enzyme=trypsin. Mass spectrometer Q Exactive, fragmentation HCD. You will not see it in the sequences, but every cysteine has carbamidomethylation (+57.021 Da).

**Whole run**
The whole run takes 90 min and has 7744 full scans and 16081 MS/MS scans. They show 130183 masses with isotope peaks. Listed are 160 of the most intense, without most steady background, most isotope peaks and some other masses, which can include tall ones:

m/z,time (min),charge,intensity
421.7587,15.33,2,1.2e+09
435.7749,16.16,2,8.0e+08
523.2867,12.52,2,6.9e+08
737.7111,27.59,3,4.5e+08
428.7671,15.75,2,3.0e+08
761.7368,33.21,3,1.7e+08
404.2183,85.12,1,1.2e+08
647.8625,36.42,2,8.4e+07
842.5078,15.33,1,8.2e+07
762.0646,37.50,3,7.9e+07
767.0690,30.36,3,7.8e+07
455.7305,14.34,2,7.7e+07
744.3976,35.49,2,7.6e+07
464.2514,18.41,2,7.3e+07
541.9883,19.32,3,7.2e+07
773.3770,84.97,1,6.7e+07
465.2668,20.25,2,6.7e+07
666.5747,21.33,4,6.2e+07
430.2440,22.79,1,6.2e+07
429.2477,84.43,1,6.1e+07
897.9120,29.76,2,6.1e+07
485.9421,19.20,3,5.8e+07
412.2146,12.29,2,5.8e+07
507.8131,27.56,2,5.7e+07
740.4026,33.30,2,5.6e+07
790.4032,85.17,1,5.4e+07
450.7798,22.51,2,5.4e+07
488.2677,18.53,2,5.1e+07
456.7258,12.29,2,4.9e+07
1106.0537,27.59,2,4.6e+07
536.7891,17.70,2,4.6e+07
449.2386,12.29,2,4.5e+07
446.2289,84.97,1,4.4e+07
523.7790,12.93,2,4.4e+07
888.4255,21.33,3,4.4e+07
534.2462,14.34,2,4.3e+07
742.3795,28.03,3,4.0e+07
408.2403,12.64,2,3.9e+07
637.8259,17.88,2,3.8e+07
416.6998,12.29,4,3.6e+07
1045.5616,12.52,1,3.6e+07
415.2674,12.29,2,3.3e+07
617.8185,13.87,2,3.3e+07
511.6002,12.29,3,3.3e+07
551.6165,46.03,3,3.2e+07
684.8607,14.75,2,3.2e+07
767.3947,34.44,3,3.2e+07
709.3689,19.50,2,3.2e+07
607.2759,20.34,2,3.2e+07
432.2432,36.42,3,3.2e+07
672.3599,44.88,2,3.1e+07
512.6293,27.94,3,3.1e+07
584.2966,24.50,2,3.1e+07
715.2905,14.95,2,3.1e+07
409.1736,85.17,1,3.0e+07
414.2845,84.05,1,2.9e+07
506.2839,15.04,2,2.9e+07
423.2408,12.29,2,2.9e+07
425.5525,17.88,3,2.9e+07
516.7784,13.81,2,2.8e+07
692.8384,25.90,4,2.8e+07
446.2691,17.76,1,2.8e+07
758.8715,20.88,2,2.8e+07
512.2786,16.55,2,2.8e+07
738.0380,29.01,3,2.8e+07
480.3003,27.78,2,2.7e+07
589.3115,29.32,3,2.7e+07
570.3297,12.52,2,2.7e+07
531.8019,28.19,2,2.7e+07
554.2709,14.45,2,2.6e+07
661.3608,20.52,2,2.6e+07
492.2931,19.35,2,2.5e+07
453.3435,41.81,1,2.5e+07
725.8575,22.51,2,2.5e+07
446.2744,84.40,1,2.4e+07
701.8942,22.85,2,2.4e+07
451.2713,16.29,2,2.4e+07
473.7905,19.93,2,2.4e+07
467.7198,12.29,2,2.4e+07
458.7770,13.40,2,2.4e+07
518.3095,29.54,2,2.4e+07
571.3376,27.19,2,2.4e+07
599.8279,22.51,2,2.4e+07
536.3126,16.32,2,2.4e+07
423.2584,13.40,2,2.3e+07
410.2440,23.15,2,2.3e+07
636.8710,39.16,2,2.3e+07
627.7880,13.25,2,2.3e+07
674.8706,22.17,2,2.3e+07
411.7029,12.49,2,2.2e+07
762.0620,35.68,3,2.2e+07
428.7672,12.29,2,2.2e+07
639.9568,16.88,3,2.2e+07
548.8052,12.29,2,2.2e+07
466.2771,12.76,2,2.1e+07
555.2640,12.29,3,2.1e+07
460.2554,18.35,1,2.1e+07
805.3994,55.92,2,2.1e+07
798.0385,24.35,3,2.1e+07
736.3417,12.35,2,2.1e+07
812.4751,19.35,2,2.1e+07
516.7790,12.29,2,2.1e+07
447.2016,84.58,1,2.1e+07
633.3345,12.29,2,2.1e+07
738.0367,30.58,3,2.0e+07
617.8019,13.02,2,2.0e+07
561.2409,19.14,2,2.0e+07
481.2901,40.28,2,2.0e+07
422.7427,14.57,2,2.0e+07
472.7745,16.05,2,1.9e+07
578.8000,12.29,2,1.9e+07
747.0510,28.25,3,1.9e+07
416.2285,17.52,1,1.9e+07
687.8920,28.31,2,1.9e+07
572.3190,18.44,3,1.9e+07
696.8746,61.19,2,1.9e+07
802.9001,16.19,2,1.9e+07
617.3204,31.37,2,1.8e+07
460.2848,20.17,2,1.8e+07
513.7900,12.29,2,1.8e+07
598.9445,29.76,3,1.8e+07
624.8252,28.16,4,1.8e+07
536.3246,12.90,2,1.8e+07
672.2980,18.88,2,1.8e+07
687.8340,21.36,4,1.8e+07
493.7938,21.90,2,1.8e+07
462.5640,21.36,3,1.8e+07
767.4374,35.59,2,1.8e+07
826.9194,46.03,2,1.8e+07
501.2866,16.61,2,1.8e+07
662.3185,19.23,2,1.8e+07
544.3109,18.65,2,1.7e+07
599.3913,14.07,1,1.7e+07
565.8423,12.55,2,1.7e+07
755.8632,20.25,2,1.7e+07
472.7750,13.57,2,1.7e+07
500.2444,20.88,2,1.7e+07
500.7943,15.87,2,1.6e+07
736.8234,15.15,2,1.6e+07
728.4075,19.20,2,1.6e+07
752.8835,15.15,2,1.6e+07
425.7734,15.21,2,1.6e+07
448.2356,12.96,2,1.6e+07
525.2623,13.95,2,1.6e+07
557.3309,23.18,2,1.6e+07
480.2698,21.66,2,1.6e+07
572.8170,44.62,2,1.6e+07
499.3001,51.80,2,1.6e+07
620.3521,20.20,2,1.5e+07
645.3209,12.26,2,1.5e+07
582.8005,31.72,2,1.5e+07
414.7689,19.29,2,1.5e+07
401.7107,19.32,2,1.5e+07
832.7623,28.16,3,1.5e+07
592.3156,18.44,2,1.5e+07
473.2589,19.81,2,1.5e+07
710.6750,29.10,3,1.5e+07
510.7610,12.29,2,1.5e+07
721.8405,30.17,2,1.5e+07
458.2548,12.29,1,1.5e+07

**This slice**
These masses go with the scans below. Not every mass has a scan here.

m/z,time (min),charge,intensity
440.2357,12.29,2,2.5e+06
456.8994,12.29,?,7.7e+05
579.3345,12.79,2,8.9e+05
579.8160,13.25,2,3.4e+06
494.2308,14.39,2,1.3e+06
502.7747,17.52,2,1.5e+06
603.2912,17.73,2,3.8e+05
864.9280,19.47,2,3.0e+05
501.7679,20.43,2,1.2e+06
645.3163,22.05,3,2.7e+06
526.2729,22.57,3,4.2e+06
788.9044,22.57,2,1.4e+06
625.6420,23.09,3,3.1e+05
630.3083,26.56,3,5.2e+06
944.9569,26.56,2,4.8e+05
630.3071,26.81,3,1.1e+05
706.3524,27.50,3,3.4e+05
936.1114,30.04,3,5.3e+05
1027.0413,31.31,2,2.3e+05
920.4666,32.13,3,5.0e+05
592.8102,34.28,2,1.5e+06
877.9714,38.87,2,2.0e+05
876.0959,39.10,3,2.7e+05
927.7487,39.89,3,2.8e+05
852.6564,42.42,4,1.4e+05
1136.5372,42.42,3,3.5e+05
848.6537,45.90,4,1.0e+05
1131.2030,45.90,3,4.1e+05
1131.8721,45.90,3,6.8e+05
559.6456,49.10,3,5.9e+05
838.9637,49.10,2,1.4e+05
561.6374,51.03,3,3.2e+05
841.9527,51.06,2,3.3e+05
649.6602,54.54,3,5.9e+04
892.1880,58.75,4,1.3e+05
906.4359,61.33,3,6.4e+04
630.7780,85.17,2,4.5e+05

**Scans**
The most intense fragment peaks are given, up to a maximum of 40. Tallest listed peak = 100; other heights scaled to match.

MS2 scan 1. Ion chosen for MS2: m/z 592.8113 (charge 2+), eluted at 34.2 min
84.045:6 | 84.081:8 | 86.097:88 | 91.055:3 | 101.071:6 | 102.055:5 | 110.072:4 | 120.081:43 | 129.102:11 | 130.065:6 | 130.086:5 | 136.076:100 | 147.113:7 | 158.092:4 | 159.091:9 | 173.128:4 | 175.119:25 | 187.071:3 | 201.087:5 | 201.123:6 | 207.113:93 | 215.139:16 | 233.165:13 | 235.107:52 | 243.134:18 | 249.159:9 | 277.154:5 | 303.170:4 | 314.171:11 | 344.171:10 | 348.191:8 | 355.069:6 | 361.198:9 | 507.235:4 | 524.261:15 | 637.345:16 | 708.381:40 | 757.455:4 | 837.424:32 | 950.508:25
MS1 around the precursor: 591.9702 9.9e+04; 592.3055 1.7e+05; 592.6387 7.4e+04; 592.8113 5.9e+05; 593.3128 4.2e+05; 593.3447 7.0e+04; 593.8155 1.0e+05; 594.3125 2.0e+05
Possible peptides:
1. AYLEALYWR (0.99)
Annotated peaks:
immonium Y	136.076
a2	207.113
immonium L/I	86.097
b2	235.107
y5	708.381
y6	837.424
y7	950.508
y1	175.119
internal LE	243.134
y4	637.345
internal LE-CO	215.139
y3	524.261
internal LEA	314.171
y2-NH3	344.171
y2	361.198
internal YL-CO	249.159
immonium W	159.091
b3	348.191
immonium E-H2O	84.045
internal EA	201.087
immonium E	102.055
internal YL	277.154
y1-NH3	158.092
y3-NH3	507.235

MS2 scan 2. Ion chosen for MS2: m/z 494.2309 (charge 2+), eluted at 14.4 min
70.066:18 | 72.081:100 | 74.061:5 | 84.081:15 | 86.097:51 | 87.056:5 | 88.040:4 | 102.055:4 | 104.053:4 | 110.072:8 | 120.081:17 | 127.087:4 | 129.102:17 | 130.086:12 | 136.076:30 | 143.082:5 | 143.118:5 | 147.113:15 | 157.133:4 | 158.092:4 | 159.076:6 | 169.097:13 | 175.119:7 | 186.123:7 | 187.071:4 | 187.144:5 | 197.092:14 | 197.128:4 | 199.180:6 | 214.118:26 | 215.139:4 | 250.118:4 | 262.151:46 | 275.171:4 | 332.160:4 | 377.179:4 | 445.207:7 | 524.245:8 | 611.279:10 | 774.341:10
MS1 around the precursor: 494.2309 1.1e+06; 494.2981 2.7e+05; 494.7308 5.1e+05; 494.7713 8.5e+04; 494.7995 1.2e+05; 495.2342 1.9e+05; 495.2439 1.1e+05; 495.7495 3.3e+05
Possible peptides:
1. VNYSFDSR (0.99)
Annotated peaks:
immonium V	72.081
y2	262.151
immonium Y	136.076
b2	214.118
immonium F	120.081
b2-NH3	197.092
b5	611.279
y6	774.341
y4	524.245
y1	175.119
a2	186.123
immonium N	87.056
y1-NH3	158.092
b3	377.179
immonium D	88.040

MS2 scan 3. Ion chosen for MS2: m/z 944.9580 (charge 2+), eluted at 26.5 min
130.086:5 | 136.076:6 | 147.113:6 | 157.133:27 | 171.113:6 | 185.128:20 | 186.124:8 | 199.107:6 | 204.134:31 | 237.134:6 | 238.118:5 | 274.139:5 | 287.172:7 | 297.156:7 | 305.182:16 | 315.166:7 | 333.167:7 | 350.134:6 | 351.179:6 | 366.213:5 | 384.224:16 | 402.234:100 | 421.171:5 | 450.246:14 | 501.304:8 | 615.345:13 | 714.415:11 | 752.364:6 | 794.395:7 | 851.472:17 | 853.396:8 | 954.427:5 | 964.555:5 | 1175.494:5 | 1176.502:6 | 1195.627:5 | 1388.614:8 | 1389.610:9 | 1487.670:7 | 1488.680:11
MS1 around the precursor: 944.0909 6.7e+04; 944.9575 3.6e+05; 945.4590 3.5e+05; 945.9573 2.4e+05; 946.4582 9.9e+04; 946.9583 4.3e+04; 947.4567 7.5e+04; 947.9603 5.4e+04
Possible peptides:
1. ALSDFCCAIHVNVPTGK (0.99)
Annotated peaks:
y4	402.234
y2	204.134
a2	157.133
b2	185.128
y8	851.472
y3	305.182
y4-H2O	384.224
internal HVNV	450.246
y6	615.345
b13 iso1	1488.680
y7	714.415
b12 iso1	1389.610
y2-H2O	186.124
y5	501.304
b12	1388.614
y3-H2O	287.172
b13	1487.670
y1	147.113
b10 iso1	1176.502
internal PT-CO	171.113
internal HV	237.134
internal PT	199.107
internal HVN	351.179
internal SDF	350.134
y9	964.555
b10	1175.494
y11	1195.627
y1-NH3	130.086

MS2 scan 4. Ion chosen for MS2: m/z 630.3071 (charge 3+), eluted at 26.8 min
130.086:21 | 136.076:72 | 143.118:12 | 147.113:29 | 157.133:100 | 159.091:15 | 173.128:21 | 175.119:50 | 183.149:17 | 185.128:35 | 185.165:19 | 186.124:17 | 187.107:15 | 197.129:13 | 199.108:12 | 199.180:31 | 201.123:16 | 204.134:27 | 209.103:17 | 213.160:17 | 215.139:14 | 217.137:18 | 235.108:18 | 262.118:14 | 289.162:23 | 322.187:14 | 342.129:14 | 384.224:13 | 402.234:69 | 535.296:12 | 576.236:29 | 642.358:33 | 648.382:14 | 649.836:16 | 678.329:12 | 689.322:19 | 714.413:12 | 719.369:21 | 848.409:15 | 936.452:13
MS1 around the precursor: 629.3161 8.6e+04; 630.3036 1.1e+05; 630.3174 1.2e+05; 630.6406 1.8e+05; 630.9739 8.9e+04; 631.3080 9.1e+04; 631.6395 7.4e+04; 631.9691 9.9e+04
Same neutral mass as scan 3, in a different charge state and at about the same time. Recurring here: scan 3's b2, y1, y2, y4 and y7.
Possible peptides:
1. ALSDFCCAIHVNVPTGK (0.90)
Annotated peaks:
a2	157.133
y4	402.234
b2	185.128
y1	147.113
y2	204.134
y1-NH3	130.086
y2-H2O	186.124
y2-NH3	187.107
internal AIH	322.187
y4-H2O	384.224
y12 2+	678.329
y7	714.413

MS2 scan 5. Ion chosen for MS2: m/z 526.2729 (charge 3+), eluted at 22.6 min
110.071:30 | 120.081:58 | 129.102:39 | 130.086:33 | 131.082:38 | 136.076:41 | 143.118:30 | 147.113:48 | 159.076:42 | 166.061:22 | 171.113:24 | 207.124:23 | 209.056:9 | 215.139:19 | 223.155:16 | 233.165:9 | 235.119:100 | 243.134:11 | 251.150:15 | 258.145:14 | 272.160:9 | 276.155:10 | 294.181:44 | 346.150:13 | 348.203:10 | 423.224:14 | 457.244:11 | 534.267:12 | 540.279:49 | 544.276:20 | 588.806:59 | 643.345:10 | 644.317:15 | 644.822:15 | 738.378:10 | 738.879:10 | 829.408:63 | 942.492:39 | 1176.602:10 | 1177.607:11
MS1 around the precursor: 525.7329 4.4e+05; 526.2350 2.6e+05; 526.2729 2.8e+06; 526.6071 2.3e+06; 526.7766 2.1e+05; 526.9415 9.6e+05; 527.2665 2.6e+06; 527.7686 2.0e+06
Possible peptides:
1. TGLEPHIGEVSYFK (0.99)
Annotated peaks:
internal PH	235.119
y7	829.408
y10 2+	588.806
immonium F	120.081
y9 2+	540.279
y1	147.113
y2	294.181
b2	159.076
immonium Y	136.076
y1-H2O	129.102
y8	942.492
a2	131.082
y1-NH3	130.086
internal GL-CO	143.118
immonium H	110.071
internal GL	171.113
internal PH-CO	207.124
y4	544.276
internal LE-CO	215.139
internal HI-CO	223.155
y11-H2O 2+ iso1	644.822
y11-H2O 2+	644.317
internal HI	251.150
internal PHIGE	534.267
internal LE	243.134
y3	457.244
y10 iso1	1177.607
y10	1176.602
y13 2+ iso1	738.879
internal PHI	348.203
y13 2+	738.378
y5	643.345
b3	272.160

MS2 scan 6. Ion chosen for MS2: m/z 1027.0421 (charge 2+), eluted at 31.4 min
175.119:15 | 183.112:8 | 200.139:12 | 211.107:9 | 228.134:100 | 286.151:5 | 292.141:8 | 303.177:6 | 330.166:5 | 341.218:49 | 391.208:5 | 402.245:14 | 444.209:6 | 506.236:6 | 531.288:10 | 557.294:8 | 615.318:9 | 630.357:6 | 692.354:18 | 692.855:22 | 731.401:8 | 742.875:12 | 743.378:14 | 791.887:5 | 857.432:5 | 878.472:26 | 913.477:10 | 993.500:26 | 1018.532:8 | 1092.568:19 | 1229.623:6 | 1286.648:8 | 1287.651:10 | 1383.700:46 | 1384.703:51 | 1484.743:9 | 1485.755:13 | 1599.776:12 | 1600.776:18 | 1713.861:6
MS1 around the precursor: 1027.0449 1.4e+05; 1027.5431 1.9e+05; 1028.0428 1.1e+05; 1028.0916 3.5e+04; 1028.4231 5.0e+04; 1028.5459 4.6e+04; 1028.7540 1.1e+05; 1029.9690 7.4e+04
Possible peptides:
1. INIIDTPGHVDFTVEVQR (0.99)
Annotated peaks:
b2	228.134
y12 iso1	1384.703
b3	341.218
y12	1383.700
y7	878.472
y8	993.500
y12 2+ iso1	692.855
y9	1092.568
y14 iso1	1600.776
y12 2+	692.354
y1	175.119
y13 2+ iso1	743.378
y3	402.245
y13 iso1	1485.755
y14	1599.776
y13 2+	742.875
a2	200.139
y16 2+	913.477
y11 iso1	1287.651
y4	531.288
y10 2+	615.318
y13	1484.743
b2-NH3	211.107
internal PGH	292.141
y11	1286.648
prec-NH3 2+	1018.532
y6	731.401
y2	303.177
internal PGHVD	506.236
y10	1229.623
y5	630.357
internal PGHV	391.208
y2-NH3	286.151
internal IDT	330.166

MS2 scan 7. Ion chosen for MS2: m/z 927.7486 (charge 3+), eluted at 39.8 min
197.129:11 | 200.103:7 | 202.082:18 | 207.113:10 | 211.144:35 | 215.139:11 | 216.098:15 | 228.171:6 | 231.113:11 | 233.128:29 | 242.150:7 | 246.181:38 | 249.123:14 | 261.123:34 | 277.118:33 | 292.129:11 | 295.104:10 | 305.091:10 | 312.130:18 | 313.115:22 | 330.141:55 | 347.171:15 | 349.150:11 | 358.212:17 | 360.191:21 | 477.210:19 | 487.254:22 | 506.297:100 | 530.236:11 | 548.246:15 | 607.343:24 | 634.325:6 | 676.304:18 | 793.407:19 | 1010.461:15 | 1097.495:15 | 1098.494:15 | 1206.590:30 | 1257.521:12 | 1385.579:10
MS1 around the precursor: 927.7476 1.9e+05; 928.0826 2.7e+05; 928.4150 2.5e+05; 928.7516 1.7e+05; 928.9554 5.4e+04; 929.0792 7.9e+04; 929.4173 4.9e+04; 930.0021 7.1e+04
Possible peptides:
1. NSQFAQPLFEFSGACSGCGETPYVK (0.99)
Annotated peaks:
y4	506.297
b3	330.141
y2	246.181
internal PL	211.144
internal PY	261.123
internal FE	277.118
internal PY-CO	233.128
y5	607.343
b3-NH3	313.115
internal PLFE	487.254
internal PYV	360.191
b4	477.210
y7	793.407
b3-H2O	312.130
b2	202.082
b6	676.304
internal PLF	358.212
internal QFA	347.171
internal SQ	216.098
b5	548.246
y9	1010.461
y10 iso1	1098.494
y10	1097.495
internal FE-CO	249.123
y11	1257.521
b5-H2O	530.236
internal FSG	292.129
y13	1385.579
internal CSG	305.091
internal AQ	200.103
internal PLFEF	634.325
y2-H2O	228.171

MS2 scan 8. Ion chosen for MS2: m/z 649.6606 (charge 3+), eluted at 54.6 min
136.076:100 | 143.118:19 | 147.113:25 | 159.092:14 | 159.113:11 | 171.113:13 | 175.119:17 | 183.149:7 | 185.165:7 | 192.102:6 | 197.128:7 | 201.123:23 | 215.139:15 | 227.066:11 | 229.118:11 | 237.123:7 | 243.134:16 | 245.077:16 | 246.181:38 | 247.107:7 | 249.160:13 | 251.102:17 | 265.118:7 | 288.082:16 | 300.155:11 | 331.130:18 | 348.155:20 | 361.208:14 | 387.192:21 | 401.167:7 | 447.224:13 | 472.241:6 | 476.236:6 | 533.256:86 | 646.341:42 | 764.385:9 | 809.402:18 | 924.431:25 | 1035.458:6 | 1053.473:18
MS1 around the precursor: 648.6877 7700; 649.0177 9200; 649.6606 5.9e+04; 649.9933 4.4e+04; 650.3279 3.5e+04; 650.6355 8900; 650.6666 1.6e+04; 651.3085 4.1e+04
Possible peptides: unknown

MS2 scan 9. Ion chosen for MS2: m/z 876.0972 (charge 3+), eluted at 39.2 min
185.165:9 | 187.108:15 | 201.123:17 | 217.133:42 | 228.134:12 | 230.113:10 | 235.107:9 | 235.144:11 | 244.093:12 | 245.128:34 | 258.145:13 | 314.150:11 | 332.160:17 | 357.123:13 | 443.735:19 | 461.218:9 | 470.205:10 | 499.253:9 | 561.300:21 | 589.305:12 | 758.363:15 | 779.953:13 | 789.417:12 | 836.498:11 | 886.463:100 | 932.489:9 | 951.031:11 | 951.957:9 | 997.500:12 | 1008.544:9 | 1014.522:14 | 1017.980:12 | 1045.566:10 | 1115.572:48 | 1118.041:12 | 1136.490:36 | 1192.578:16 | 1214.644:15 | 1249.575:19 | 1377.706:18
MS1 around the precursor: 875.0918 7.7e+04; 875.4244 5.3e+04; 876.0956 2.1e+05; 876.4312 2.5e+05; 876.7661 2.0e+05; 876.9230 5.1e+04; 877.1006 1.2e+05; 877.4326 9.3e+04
Possible peptides:
1. FPFSIDQEGDIYVTQPLDREEK (0.99)
Annotated peaks:
y7	886.463
y9	1115.572
a2	217.133
b10	1136.490
b2	245.128
y4	561.300
b11	1249.575
y7 2+	443.735
y11	1377.706
internal PFS	332.160
internal SI	201.123
y10	1214.644
y8	1014.522
y2-H2O	258.145
y8-NH3	997.500
y19 2+	1118.041
y6	789.417
internal DQ	244.093
y17 2+	1017.980
internal PFS-H2O	314.150
internal TQ	230.113
y8-NH3 2+	499.253
internal FS	235.107
y16-NH3 2+	951.957
b4-H2O	461.218

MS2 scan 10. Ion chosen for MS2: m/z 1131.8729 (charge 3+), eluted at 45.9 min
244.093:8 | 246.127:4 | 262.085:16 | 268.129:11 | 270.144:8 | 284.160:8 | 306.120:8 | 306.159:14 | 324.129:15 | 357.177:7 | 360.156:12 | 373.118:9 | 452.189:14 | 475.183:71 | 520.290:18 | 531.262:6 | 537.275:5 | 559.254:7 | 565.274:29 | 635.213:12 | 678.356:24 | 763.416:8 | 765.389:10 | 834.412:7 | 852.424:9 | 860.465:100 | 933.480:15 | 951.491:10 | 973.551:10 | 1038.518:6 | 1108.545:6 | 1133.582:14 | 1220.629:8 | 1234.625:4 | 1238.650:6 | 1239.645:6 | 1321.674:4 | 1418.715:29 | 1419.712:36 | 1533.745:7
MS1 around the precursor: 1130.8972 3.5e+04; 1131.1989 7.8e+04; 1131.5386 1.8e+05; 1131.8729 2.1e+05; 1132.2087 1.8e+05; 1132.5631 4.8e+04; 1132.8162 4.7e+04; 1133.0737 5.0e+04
Possible peptides:
1. AHDQLISSVSSITCPDFDPSTCLPGSVTLMR selected as M+2 (0.99)
Annotated peaks:
y8	860.465
internal PDFD	475.183
y13 iso1	1419.712
b5	565.274
y13	1418.715
b6	678.356
y4	520.290
internal TC	262.085
b9-H2O	933.480
b3	324.129
y10	1133.582
b4	452.189
y2	306.159
internal PDF	360.156
y9	973.551
b9	951.491
b7	765.389
b8	852.424
internal CPD	373.118
internal DQ	244.093
y7	763.416
b3-H2O	306.120
b12-H2O	1220.629
b8-H2O	834.412
internal PSTCL	559.254
y14	1533.745
internal DQL	357.177
b10	1038.518
b12 iso1	1239.645
b12	1238.650
b11-NH3	1108.545
a5	537.275
y11	1234.625
y12	1321.674

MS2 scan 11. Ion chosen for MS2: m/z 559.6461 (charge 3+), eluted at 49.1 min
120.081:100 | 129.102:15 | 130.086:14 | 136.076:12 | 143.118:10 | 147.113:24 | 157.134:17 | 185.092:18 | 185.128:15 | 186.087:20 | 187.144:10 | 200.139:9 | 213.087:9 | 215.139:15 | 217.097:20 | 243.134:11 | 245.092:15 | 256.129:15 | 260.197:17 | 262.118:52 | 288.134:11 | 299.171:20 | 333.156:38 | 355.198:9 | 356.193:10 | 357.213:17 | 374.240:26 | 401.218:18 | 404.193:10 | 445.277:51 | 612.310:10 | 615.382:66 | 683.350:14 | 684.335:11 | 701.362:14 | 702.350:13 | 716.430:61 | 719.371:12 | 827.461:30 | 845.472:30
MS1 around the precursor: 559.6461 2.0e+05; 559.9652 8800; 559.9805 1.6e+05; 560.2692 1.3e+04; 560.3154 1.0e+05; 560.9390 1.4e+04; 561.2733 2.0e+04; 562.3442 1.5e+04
Possible peptides:
1. FNALTTAIETGLANIK (0.99)
Annotated peaks:
immonium F	120.081
y6	615.382
y7	716.430
b2	262.118
y4	445.277
b3	333.156
y8-H2O	827.461
y8	845.472
y3	374.240
y1	147.113
internal NAL	299.171
internal NA	186.087
internal AL-CO	157.134
y3-NH3	357.213
y2	260.197
y1-H2O	129.102
b2-NH3	245.092
internal LT	215.139
internal AL	185.128
b7-H2O	701.362
y1-NH3	130.086
b7-NH3	702.350
b7	719.371
internal IE	243.134
internal LT-CO	187.144
internal GLAN	356.193

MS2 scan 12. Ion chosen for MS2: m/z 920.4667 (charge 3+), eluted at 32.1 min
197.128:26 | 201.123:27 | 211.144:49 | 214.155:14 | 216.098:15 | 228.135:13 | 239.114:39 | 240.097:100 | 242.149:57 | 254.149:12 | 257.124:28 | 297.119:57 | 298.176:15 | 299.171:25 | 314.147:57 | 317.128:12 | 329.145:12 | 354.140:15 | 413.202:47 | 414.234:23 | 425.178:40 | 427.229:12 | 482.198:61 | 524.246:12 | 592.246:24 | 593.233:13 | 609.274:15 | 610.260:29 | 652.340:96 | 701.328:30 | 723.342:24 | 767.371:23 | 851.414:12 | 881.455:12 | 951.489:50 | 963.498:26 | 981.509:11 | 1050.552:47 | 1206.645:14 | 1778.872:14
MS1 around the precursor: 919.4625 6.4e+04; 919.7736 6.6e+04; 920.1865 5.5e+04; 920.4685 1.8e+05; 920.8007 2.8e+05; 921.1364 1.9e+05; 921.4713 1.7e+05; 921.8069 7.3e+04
Possible peptides:
1. QQGQGQIQLPLSDCGVVALDYRGEK (0.90)
Annotated peaks:
b2-NH3	240.097
y5	652.340
b5-NH3	482.198
internal QI	242.149
b3-NH3	297.119
b3	314.147
y8	951.489
internal LP	211.144
y9	1050.552
internal PLSD	413.202
b4-NH3	425.178
b2-H2O	239.114
b6-NH3	610.260
b2	257.124
internal LS	201.123
b9-H2O	963.498
internal GQI	299.171
b7-NH3	723.342
y6	767.371
b6-H2O	609.274
internal PLS	298.176
internal QI-CO	214.155
y11	1206.645
y16	1778.872
internal QGQI	427.229
internal CGV	317.128
b9	981.509

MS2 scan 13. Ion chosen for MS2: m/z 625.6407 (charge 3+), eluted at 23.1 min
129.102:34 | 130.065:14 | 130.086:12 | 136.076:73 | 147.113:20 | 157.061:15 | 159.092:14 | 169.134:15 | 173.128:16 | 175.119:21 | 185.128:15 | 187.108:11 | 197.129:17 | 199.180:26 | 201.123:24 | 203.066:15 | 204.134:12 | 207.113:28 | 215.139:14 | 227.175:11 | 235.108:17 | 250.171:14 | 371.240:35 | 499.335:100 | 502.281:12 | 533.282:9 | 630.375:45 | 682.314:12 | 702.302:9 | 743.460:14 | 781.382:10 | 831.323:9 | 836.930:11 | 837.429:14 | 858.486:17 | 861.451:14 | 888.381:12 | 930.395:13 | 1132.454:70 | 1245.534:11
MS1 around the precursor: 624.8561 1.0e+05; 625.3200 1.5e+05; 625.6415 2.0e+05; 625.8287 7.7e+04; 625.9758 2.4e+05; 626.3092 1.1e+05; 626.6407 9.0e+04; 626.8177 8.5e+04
Possible peptides:
1. SDVERDWEDIMPVRK (0.50)
2. SDVERDWEDLMPVRK (0.50)
Mass alone cannot separate the I and L versions.
Annotated peaks (top candidate):
y4	499.335
b9	1132.454
y5	630.375
y1-H2O	129.102
y1	147.113
y7	858.486
internal PV	197.129
internal PV-CO	169.134
b2	203.066
immonium W	159.092
y4 2+	250.171
y6	743.460
y13 2+ iso1	837.429
b7	888.381
y1-NH3	130.086
y13 2+	836.930
b10	1245.534
b6	702.302

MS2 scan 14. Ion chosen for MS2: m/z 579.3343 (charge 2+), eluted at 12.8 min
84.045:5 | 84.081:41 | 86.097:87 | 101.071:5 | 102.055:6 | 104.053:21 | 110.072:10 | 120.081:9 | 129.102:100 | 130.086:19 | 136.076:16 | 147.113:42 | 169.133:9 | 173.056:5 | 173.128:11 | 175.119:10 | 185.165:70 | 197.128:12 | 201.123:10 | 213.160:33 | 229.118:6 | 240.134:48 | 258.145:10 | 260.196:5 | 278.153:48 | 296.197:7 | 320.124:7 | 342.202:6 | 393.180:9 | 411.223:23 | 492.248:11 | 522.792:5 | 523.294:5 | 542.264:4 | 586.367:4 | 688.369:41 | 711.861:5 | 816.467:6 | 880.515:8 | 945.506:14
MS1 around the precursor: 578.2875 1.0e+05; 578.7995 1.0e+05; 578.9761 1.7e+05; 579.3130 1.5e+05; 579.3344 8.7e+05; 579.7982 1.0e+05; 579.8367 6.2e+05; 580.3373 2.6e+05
Possible peptides:
1. IVEKPVVDMK (0.99)
Annotated peaks:
y1-H2O	129.102
immonium L/I	86.097
a2	185.165
y2	278.153
internal EK-H2O	240.134
y1	147.113
immonium K-NH3	84.081
y6	688.369
b2	213.160
internal PVVD	411.223
immonium M	104.053
y1-NH3	130.086
y8	945.506
internal PV	197.128
y4	492.248
internal VE-CO	201.123
internal EK	258.145
y3	393.180
internal PV-CO	169.133
b8	880.515
internal PVV	296.197
b3	342.202
y7	816.467
internal VE	229.118
immonium E	102.055
y9 2+ iso1	523.294
immonium E-H2O	84.045
y9 2+	522.792
internal PVVDM	542.264

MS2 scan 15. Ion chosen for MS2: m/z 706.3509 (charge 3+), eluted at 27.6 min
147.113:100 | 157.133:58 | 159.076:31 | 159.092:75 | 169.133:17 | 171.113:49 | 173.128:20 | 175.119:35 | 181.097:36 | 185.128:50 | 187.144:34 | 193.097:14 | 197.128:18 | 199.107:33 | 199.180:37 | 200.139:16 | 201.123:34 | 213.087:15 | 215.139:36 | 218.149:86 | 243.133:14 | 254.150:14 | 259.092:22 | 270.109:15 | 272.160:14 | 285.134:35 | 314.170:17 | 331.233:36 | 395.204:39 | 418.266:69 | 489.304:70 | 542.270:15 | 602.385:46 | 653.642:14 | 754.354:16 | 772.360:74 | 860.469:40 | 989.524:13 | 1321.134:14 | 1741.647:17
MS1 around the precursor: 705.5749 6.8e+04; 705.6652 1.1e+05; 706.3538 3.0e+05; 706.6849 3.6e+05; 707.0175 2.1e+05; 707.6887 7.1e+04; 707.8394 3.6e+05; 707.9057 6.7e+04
Possible peptides:
1. TGVHFTEPTGTEEELASLAK (0.99)
Annotated peaks:
y1	147.113
y2	218.149
b7	772.360
y5	489.304
y4	418.266
internal LA-CO	157.133
internal LA	185.128
internal PT-CO	171.113
y6	602.385
y8	860.469
b4	395.204
y3	331.233
internal EL-CO	215.139
internal PT-H2O	181.097
internal HF	285.134
y2-NH3	201.123
internal PT	199.107
b2	159.076
internal EE	259.092
internal ELA	314.170
b7-H2O	754.354
y2-H2O	200.139
b5	542.270
internal LAS	272.160
internal EL	243.133
internal LAS-H2O	254.150
y9	989.524

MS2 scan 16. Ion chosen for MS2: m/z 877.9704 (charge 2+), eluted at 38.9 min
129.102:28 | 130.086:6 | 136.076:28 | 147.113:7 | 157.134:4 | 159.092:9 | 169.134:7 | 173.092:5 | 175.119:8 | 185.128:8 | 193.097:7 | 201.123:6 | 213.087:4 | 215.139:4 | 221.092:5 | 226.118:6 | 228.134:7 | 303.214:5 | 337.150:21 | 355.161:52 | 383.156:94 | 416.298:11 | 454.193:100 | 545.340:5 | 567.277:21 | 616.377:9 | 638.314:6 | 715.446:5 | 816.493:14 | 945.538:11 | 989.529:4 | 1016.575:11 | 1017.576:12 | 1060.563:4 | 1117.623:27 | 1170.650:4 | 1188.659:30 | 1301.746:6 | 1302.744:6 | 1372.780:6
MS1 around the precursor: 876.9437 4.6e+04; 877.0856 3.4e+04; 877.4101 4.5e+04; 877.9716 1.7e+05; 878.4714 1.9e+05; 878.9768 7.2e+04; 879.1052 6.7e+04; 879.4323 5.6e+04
Possible peptides: none found

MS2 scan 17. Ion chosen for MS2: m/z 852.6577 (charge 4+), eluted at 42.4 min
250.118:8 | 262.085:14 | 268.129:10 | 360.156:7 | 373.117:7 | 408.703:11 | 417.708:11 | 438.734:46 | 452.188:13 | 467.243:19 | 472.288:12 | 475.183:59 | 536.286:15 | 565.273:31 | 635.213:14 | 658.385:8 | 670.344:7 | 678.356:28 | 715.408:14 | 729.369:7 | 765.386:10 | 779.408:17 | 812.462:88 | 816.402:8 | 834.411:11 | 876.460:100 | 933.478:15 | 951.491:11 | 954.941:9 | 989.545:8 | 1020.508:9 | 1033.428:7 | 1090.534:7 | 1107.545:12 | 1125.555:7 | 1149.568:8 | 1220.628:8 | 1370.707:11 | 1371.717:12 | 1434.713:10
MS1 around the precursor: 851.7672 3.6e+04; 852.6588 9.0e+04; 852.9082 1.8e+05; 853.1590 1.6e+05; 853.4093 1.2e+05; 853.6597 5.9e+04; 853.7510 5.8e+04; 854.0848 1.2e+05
Possible peptides:
1. AHDQLISSVSSITCPDFDPSTCLPGSVTLM[Oxidation]R (0.90)
Annotated peaks:
y8	876.460
y8-CH4SO	812.462
internal PDFD	475.183
y8 2+	438.734
b5	565.273
b6	678.356
b9-H2O 2+	467.243
y7	779.408
y4	536.286
b9-H2O	933.478
y7-CH4SO	715.408
internal TC	262.085
b4	452.188
b11-H2O	1107.545
y13-CH4SO iso1	1371.717
y4-CH4SO	472.288
y13-CH4SO	1370.707
b9	951.491
b8-H2O 2+	417.708
b8-H2O	834.411
y13	1434.713
b7	765.386
y17 2+	954.941
b10-H2O	1020.508
y6-CH4SO	658.385
b12-H2O	1220.628
y10	1149.568
y9	989.545
internal PDF	360.156
b13 2+	670.344
internal CPD	373.117
b11	1125.555

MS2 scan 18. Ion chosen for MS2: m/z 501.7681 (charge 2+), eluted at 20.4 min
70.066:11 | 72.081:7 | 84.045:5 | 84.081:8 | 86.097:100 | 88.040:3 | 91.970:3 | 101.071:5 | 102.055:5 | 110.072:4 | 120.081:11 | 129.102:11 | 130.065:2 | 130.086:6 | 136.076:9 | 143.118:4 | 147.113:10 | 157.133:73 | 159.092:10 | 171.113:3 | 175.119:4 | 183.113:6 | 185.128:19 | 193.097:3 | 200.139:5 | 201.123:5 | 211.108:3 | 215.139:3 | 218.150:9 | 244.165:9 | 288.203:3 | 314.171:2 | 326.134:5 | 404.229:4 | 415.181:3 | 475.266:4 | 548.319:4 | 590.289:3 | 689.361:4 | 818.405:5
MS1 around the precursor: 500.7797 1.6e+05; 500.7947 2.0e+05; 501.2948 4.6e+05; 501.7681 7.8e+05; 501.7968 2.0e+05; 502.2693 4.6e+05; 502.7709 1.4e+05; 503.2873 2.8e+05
Possible peptides:
1. AIEVDAWAK (0.99)
Annotated peaks:
immonium L/I	86.097
a2	157.133
b2	185.128
y1-H2O	129.102
immonium W	159.092
y1	147.113
y2	218.150
immonium K-NH3	84.081
immonium V	72.081
y1-NH3	130.086
y7	818.405
y2-NH3	201.123
immonium E-H2O	84.045
immonium E	102.055
y2-H2O	200.139
y3	404.229
y4	475.266
y6	689.361
y5	590.289
immonium D	88.040
internal EVDA	415.181
b3	314.171

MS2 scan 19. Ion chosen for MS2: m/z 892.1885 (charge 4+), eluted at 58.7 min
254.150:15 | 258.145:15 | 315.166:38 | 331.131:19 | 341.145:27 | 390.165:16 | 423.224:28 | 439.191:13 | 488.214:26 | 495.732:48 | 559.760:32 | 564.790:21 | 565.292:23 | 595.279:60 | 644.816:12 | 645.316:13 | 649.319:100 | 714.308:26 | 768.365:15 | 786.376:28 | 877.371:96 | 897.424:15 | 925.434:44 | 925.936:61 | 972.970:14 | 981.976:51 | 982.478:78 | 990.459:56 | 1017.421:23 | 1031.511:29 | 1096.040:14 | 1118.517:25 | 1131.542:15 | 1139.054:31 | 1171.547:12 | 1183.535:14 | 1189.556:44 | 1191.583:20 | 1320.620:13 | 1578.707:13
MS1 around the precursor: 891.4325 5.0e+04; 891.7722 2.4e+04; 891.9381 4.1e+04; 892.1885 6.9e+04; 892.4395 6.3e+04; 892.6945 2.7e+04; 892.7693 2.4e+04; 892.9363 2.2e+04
Possible peptides:
1. FPNEPEYIQAVSQVLGTIEEEYNKHPEFEK selected as M+1 (0.90)
2. PFNEPEYIQAVSQVLGTIEEEYNKHPEFEK selected as M+1 (0.10)
The order of two neighbouring residues is in doubt.
Annotated peaks (top candidate):
y5	649.319
b7	877.371
y16 2+ iso1	982.478
y15 2+ iso1	925.936
b8	990.459
y16 2+	981.976
b10	1189.556
y15 2+	925.434
internal VSQ	315.166
y19 2+	1139.054
y17 2+	1031.511
y6	786.376
y3	423.224
internal PNE	341.145
b4	488.214
b6	714.308
b9	1118.517
y9	1191.583
internal PEY	390.165
y6-H2O	768.365
y2-H2O	258.145
y16-H2O 2+	972.970
y12	1578.707
y10	1320.620
b10-H2O	1171.547

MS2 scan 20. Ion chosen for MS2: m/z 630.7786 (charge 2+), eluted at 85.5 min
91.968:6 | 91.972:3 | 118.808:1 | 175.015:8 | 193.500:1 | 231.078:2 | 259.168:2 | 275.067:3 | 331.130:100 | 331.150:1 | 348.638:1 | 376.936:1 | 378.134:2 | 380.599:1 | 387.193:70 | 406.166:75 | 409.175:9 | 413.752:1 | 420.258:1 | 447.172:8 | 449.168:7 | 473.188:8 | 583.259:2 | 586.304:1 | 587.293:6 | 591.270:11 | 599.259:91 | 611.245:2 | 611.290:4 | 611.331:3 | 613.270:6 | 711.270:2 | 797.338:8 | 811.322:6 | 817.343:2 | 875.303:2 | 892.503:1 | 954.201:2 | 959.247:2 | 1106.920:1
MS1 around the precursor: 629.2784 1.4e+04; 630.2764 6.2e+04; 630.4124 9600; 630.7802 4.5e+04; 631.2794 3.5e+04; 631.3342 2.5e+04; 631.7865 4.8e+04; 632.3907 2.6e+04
Possible peptides: unidentified

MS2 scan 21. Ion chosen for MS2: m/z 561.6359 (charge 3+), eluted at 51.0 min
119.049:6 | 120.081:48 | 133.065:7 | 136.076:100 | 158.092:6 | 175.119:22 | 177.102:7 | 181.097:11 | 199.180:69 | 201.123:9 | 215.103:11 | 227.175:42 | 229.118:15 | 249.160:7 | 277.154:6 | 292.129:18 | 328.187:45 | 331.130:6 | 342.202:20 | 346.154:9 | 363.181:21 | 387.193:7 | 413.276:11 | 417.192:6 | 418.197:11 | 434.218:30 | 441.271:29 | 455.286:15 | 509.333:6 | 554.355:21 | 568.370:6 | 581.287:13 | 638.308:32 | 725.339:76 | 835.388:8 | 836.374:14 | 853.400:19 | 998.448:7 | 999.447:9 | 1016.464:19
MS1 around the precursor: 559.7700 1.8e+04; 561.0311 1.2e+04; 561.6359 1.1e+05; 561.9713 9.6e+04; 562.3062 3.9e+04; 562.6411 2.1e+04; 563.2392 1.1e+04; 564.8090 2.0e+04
Possible peptides:
1. LIVDLIYQSGFAGMR (0.99)
Annotated peaks:
immonium Y	136.076
y7	725.339
a2	199.180
immonium F	120.081
internal IVD	328.187
b2	227.175
y6	638.308
y4	434.218
b4	441.271
y1	175.119
y3	363.181
b5	554.355
internal DLI	342.202
y9	1016.464
y8	853.400
internal YQ	292.129
internal DL	229.118
y8-NH3	836.374
y5	581.287
y8-H2O 2+	418.197
a4	413.276
internal VD	215.103
internal DL-CO	201.123
y3-NH3	346.154
y8-H2O	835.388
internal IY-CO	249.160
y9-H2O	998.448
y1-NH3	158.092
y4-NH3	417.192
internal IY	277.154

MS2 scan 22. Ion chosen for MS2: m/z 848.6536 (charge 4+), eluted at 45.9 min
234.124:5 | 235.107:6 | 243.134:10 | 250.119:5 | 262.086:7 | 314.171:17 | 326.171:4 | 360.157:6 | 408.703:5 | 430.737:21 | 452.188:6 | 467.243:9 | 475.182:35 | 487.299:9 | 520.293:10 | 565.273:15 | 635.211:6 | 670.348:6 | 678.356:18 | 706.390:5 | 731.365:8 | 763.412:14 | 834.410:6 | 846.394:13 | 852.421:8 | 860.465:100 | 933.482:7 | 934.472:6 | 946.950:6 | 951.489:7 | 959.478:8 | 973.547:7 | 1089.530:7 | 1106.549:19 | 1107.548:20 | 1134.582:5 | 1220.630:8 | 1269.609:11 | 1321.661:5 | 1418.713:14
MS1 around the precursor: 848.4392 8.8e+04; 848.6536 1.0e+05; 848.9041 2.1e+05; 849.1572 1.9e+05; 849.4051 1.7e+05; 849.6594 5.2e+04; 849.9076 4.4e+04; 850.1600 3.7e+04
Relative to scan 17, the neutral mass is about 16.02 Da lighter. The peaks in common include that scan's b4, b5, b6, b9 and b13 2+. Moved by the same mass, divided by the ion's charge: that scan's y8 2+ to 430.737, y9 to 973.547, y13 to 1418.713, y17 2+ to 946.950.
Possible peptides:
1. AHDQLISSVSSITCPDFDPSTCLPGSVTLMR (0.90)
Annotated peaks:
y8	860.465
internal PDFD	475.182
y8 2+	430.737
b11-H2O	1107.548
b6	678.356
b5	565.273
y7	763.412
y13	1418.713
y4	520.293
b9-H2O 2+	467.243
b8	852.421
b12-H2O	1220.630
b9	951.489
b9-H2O	933.482
y9	973.547
internal TC	262.086
b8-H2O	834.410
b13 2+	670.348
b4	452.188
internal PDF	360.157
y17 2+	946.950
y12	1321.661
y6	706.390

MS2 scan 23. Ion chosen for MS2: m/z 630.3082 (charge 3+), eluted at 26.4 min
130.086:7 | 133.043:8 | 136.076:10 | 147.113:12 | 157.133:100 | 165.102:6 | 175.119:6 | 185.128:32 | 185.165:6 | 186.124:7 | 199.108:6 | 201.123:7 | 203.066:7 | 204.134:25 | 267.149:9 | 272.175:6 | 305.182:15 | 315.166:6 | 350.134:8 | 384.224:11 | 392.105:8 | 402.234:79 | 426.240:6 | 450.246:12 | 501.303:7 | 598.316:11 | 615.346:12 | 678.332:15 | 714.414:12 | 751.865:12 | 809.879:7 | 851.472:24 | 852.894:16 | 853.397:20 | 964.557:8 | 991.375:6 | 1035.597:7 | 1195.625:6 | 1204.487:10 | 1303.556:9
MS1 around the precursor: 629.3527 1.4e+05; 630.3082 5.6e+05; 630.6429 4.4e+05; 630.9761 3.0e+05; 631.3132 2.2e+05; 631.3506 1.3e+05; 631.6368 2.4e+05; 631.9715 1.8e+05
The same neutral mass as scan 3, at another charge and at about the same time. The peaks in common include that scan's y3, y4, y5, y6, y7, y8, y9 and y11.
Possible peptides:
1. ALSDFCCAIHVNVPTGK (0.99)
Annotated peaks:
a2	157.133
y4	402.234
b2	185.128
y2	204.134
y8	851.472
y15 2+ iso1	853.397
y15 2+	852.894
y12 2+	678.332
y3	305.182
y6	615.346
internal HVNV	450.246
y1	147.113
y7	714.414
y13 2+	751.865
y4-H2O	384.224
y11 2+	598.316
y9	964.557
immonium C(cam)	133.043
internal CCA	392.105
internal SDF	350.134
y1-NH3	130.086
y5	501.303
y10	1035.597
internal SD	203.066
y2-H2O	186.124
internal LS	201.123
y8 2+	426.240
y11	1195.625
internal PT	199.108

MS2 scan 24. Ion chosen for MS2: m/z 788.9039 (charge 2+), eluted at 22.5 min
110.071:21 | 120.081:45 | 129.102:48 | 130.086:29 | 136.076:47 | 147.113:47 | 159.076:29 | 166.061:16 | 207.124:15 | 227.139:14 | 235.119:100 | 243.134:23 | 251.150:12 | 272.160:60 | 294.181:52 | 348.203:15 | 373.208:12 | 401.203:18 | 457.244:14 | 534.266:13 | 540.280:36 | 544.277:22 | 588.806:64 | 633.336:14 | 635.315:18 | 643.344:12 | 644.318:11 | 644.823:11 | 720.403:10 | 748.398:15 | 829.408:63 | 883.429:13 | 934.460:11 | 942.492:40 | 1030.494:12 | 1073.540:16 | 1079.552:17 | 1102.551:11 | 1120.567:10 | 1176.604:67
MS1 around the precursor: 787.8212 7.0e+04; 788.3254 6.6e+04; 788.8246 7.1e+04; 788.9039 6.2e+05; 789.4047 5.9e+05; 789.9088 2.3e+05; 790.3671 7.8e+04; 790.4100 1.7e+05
The same neutral mass as scan 5, at another charge and at about the same time. Recurring here: scan 5's y3, y4, y5, y7, y8, y9 2+, y10 and y10 2+.
Possible peptides:
1. TGLEPHIGEVSYFK (0.99)
Annotated peaks:
internal PH	235.119
y10	1176.604
y10 2+	588.806
y7	829.408
b3	272.160
y2	294.181
y1-H2O	129.102
y1	147.113
immonium Y	136.076
immonium F	120.081
y8	942.492
y9 2+	540.280
b2	159.076
y1-NH3	130.086
internal LE	243.134
y4	544.277
immonium H	110.071
b6	635.315
b4	401.203
y9	1079.552
internal PH-CO	207.124
internal PHI	348.203
b7	748.398
y3	457.244
internal PHIGEV	633.336
internal PHIGE	534.266
internal HI	251.150
y5	643.344
a4	373.208
y11-H2O 2+ iso1	644.823
y11-H2O 2+	644.318
b9	934.460
b11-H2O	1102.551
b11	1120.567
a7	720.403

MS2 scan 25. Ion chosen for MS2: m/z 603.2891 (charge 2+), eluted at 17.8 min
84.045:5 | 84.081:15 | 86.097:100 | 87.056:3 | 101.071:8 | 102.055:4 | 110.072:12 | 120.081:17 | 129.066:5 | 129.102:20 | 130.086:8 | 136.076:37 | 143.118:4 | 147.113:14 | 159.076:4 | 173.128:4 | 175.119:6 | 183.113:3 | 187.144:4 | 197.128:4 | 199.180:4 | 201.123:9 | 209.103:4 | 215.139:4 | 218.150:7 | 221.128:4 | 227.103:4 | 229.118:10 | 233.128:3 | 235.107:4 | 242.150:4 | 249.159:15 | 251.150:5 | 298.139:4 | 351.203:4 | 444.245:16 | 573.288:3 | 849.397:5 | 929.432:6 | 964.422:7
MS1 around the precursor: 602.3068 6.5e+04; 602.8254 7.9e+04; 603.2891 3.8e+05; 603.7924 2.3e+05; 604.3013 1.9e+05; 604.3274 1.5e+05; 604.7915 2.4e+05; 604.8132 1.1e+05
Possible peptides:
1. GAIDFEEPEAK (0.99)
Annotated peaks:
immonium L/I	86.097
y1-H2O	129.102
immonium F	120.081
y4	444.245
immonium K-NH3	84.081
y1	147.113
internal ID	229.118
y2-NH3	201.123
a2	101.071
y1-NH3	130.086
y2	218.150
y8	964.422
b2	129.066
y7	849.397
immonium E-H2O	84.045
internal EP	227.103
immonium E	102.055
b3	242.150
internal PEA	298.139
y5	573.288

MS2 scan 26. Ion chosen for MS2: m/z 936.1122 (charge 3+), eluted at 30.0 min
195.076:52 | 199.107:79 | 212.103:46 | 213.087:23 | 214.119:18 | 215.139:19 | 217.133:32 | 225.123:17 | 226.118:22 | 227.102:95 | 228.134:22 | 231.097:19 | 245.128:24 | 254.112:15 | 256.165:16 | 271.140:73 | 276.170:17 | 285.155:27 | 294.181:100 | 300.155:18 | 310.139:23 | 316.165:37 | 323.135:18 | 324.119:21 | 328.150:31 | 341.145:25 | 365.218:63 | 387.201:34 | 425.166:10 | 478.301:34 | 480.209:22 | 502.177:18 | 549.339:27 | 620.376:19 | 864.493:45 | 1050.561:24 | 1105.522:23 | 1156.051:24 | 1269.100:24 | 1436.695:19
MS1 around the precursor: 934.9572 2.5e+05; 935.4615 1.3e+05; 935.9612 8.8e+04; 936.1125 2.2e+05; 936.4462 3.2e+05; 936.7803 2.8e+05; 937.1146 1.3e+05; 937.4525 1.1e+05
Possible peptides:
1. GVNPETEEQETRPSSDDAPFAALAFK (0.90)
Annotated peaks:
y2	294.181
b3	271.140
y3	365.218
y8	864.493
internal APF	316.165
internal ETR	387.201
y4	478.301
internal PET	328.150
y5	549.339
internal NPE	341.145
y10	1050.561
internal PET-H2O	310.139
b5-NH3	480.209
y14	1436.695
y6	620.376
internal NPE-H2O	323.135
internal PSSDD	502.177
y2-H2O	276.170
internal AAL	256.165
b3-NH3	254.112

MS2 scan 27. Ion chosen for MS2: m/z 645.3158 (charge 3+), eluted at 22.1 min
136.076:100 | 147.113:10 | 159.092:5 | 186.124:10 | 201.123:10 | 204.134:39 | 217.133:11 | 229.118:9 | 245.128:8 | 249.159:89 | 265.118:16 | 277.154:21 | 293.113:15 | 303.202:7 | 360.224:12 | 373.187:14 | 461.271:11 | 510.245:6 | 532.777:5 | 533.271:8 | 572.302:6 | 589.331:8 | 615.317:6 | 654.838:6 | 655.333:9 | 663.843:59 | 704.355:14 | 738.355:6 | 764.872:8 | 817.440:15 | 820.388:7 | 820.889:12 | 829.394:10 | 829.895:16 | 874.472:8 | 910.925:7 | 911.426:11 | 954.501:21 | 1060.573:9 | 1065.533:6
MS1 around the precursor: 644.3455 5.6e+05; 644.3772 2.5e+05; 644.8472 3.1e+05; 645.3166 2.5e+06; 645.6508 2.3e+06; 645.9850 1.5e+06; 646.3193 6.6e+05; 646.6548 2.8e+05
Possible peptides:
1. IYESDPFQHLDQTGVGK (0.75)
Annotated peaks:
immonium Y	136.076
a2	249.159
y12 2+	663.843
y2	204.134
y9	954.501
b2	277.154
internal YE-CO	265.118
y15 2+ iso1	829.895
y8	817.440
internal YE	293.113
internal PFQ	373.187
y7	704.355
y15-H2O 2+ iso1	820.889
y4	360.224
y5	461.271
internal PF-CO	217.133
y16 2+ iso1	911.426
internal LD-CO	201.123
y15 2+	829.394
y2-H2O	186.124
y1	147.113
internal LD	229.118
y12-NH3 2+	655.333
y6	589.331
y14 2+	764.872
internal PF	245.128
y10-NH3 2+	533.271
y15-H2O 2+	820.388
y16 2+	910.925
y3	303.202
y12-H2O 2+	654.838
y10-NH3	1065.533
internal PFQHLD	738.355
y11 2+	615.317
y6-NH3	572.302
internal PFQH	510.245
y10-H2O 2+	532.777

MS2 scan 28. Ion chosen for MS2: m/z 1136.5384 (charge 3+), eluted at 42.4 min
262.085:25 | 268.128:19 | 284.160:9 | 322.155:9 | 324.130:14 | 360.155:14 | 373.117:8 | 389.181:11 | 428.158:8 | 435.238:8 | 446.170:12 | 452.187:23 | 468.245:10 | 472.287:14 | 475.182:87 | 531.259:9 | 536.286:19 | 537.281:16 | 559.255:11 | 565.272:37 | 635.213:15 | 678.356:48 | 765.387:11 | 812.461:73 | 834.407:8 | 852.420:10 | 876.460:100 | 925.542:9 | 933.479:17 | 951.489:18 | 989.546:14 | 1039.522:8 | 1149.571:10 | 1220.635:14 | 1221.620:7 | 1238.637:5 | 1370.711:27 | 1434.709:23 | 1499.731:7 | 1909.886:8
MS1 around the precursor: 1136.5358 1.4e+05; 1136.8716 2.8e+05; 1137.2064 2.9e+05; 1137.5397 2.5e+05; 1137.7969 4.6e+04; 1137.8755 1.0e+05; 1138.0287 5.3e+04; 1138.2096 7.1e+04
Same neutral mass as scan 17, in a different charge state and at about the same time. Shared peaks include that scan's b6, b7, b9, y4, y8, y9, y10 and y13.
Possible peptides:
1. AHDQLISSVSSITCPDFDPSTCLPGSVTLM[Oxidation]R (0.99)
Annotated peaks:
y8	876.460
internal PDFD	475.182
y8-CH4SO	812.461
b6	678.356
b5	565.272
y13-CH4SO	1370.711
internal TC	262.085
b4	452.187
y13	1434.709
y4	536.286
b9	951.489
b9-H2O	933.479
a5	537.281
internal PDF	360.155
b12-H2O	1220.635
y9	989.546
y4-CH4SO	472.287
b3	324.130
internal PSTC	446.170
internal PSTCL	559.255
b7	765.387
b8	852.420
y10	1149.571
y9-CH4SO	925.542
y2	322.155
y3	435.238
b8-H2O	834.407
internal CPD	373.117
b12-NH3	1221.620
b12	1238.637

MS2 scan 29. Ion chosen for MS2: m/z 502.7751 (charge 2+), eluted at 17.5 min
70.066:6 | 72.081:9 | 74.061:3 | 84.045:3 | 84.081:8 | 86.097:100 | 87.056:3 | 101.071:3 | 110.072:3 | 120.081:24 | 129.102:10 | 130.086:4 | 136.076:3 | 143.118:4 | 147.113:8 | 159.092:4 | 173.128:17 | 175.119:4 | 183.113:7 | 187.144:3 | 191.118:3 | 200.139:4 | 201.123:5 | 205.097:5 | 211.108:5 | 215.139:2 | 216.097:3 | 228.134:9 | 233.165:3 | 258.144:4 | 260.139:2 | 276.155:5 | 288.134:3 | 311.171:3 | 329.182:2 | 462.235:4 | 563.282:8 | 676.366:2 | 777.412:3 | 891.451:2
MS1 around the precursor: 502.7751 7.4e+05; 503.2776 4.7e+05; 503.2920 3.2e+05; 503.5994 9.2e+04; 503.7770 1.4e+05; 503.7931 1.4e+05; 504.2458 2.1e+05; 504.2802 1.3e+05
Possible peptides:
1. INTITWEK (0.99)
Annotated peaks:
immonium L/I	86.097
y1-H2O	129.102
b2	228.134
y4	563.282
y1	147.113
immonium K-NH3	84.081
y2	276.155
b2-NH3	211.108
y2-H2O	258.144
y3	462.235
a2	200.139
immonium W	159.092
y1-NH3	130.086
b3-H2O	311.171
internal TW	288.134
internal TI-CO	187.144
immonium T	74.061
y6	777.412
immonium N	87.056
immonium E-H2O	84.045
internal NT	216.097
internal TI	215.139
internal TW-CO	260.139
y7	891.451
b3	329.182
y5	676.366

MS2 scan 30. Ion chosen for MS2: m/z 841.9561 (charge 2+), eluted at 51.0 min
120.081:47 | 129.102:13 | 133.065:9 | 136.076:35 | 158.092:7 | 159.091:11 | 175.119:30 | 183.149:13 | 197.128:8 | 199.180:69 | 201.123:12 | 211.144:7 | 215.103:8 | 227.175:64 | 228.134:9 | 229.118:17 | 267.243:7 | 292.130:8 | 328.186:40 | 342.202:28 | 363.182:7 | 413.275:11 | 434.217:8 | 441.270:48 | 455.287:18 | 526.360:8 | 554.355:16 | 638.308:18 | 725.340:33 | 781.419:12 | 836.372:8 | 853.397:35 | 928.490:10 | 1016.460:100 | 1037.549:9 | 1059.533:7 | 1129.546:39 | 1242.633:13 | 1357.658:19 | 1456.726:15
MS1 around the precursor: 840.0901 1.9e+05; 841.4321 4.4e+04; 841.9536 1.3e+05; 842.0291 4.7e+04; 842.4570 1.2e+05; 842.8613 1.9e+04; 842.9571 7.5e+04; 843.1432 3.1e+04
The same neutral mass as scan 21, in a different charge state and at about the same time. Shared peaks include that scan's b5, y1, y3, y4, y6, y7, y8 and y9.
Possible peptides:
1. LIVDLIYQSGFAGMR (0.99)
Annotated peaks:
y9	1016.460
a2	199.180
b2	227.175
b4	441.270
immonium F	120.081
internal IVD	328.186
y10	1129.546
y8	853.397
immonium Y	136.076
y7	725.340
y1	175.119
internal DLI	342.202
y12	1357.658
y6	638.308
internal DL	229.118
b5	554.355
y13	1456.726
y11	1242.633
internal DL-CO	201.123
a4	413.275
y4	434.217
internal VD	215.103
a5	526.360
y8-NH3	836.372
internal YQ	292.130
y3	363.182
y1-NH3	158.092

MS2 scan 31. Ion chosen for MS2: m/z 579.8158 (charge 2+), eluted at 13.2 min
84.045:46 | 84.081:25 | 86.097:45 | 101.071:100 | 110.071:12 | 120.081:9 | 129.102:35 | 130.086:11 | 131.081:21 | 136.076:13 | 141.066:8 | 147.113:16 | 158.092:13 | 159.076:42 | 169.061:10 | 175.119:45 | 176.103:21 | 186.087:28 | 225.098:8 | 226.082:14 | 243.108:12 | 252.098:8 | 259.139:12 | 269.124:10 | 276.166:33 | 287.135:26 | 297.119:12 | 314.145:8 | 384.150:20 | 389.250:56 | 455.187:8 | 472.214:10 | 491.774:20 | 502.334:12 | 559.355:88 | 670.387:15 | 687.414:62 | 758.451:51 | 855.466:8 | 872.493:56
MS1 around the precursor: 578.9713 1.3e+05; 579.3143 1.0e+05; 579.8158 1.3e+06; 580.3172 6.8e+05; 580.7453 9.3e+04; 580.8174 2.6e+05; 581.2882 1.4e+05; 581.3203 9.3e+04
Possible peptides:
1. TGQNAQGILTR (0.99)
Annotated peaks:
immonium Q	101.071
y5	559.355
y6	687.414
y8	872.493
y3	389.250
y7	758.451
immonium Q-NH3	84.045
immonium L/I	86.097
y1	175.119
b2	159.076
y2	276.166
internal GQ	186.087
b3	287.135
a2	131.081
b4-NH3	384.150
y9-H2O 2+	491.774
y6-NH3	670.387
y1-NH3	158.092
y4	502.334
internal QN	243.108
a3	259.139
b5	472.214
b3-H2O	269.124
internal QNA	314.145
b2-H2O	141.066
b5-NH3	455.187
y8-NH3	855.466

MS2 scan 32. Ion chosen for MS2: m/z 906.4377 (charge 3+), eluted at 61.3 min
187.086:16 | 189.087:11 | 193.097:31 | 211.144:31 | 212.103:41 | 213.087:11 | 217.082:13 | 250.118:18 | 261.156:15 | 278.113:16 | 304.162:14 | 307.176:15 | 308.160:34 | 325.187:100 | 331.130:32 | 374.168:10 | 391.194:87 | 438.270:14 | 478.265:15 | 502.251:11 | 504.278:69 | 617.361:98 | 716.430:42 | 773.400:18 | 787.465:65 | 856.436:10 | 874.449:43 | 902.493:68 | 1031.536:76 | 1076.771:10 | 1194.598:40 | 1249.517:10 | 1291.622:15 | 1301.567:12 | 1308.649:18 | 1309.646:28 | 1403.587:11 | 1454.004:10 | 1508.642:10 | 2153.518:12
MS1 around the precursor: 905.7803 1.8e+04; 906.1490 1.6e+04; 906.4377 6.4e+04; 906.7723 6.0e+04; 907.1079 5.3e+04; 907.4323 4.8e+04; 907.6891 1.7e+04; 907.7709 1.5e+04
Possible peptides:
1. NPLIGFMTWEGYNYEDAVLLSER (0.99)
Annotated peaks:
b3	325.187
y5	617.361
y3	391.194
y9	1031.536
y4	504.278
y8	902.493
y7	787.465
b8	874.449
y6	716.430
b2	212.103
y10	1194.598
b3-NH3	308.160
internal PL	211.144
y11 iso1	1309.646
internal YN-CO	250.118
y11	1308.649
b7	773.400
internal YN	278.113
b5-NH3	478.265
y11-NH3	1291.622
b3-H2O	307.176
y2	304.162
b4	438.270
internal SE	217.082
internal SE-CO	189.087
y3-NH3	374.168
b8-H2O	856.436

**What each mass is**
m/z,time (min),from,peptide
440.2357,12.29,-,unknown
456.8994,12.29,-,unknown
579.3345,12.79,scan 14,IVEKPVVDMK
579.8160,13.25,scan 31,TGQNAQGILTR
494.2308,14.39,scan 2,VNYSFDSR
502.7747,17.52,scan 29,INTITWEK
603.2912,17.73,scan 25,GAIDFEEPEAK
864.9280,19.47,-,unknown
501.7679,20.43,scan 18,AIEVDAWAK
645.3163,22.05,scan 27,IYESDPFQHLDQTGVGK (uncertain)
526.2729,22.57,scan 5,TGLEPHIGEVSYFK
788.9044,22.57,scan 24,TGLEPHIGEVSYFK
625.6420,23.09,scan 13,SDVERDWEDIMPVRK (I or L uncertain)
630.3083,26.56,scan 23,ALSDFCCAIHVNVPTGK
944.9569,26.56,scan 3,ALSDFCCAIHVNVPTGK
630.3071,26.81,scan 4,ALSDFCCAIHVNVPTGK
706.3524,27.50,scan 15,TGVHFTEPTGTEEELASLAK
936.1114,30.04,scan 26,GVNPETEEQETRPSSDDAPFAALAFK
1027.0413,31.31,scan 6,INIIDTPGHVDFTVEVQR
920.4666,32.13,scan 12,QQGQGQIQLPLSDCGVVALDYRGEK
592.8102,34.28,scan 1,AYLEALYWR
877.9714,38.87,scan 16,unknown
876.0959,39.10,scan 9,FPFSIDQEGDIYVTQPLDREEK
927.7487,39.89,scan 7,NSQFAQPLFEFSGACSGCGETPYVK
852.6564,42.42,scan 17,AHDQLISSVSSITCPDFDPSTCLPGSVTLM[Oxidation]R
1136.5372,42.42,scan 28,AHDQLISSVSSITCPDFDPSTCLPGSVTLM[Oxidation]R
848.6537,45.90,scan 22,AHDQLISSVSSITCPDFDPSTCLPGSVTLMR
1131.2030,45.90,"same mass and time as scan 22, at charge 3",AHDQLISSVSSITCPDFDPSTCLPGSVTLMR
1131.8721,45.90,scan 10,AHDQLISSVSSITCPDFDPSTCLPGSVTLMR selected as M+2
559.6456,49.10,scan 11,FNALTTAIETGLANIK
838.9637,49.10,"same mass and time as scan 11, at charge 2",FNALTTAIETGLANIK
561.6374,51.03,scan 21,LIVDLIYQSGFAGMR
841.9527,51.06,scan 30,LIVDLIYQSGFAGMR
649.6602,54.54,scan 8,unknown
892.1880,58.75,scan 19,FPNEPEYIQAVSQVLGTIEEEYNKHPEFEK selected as M+1
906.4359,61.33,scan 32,NPLIGFMTWEGYNYEDAVLLSER
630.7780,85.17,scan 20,unknown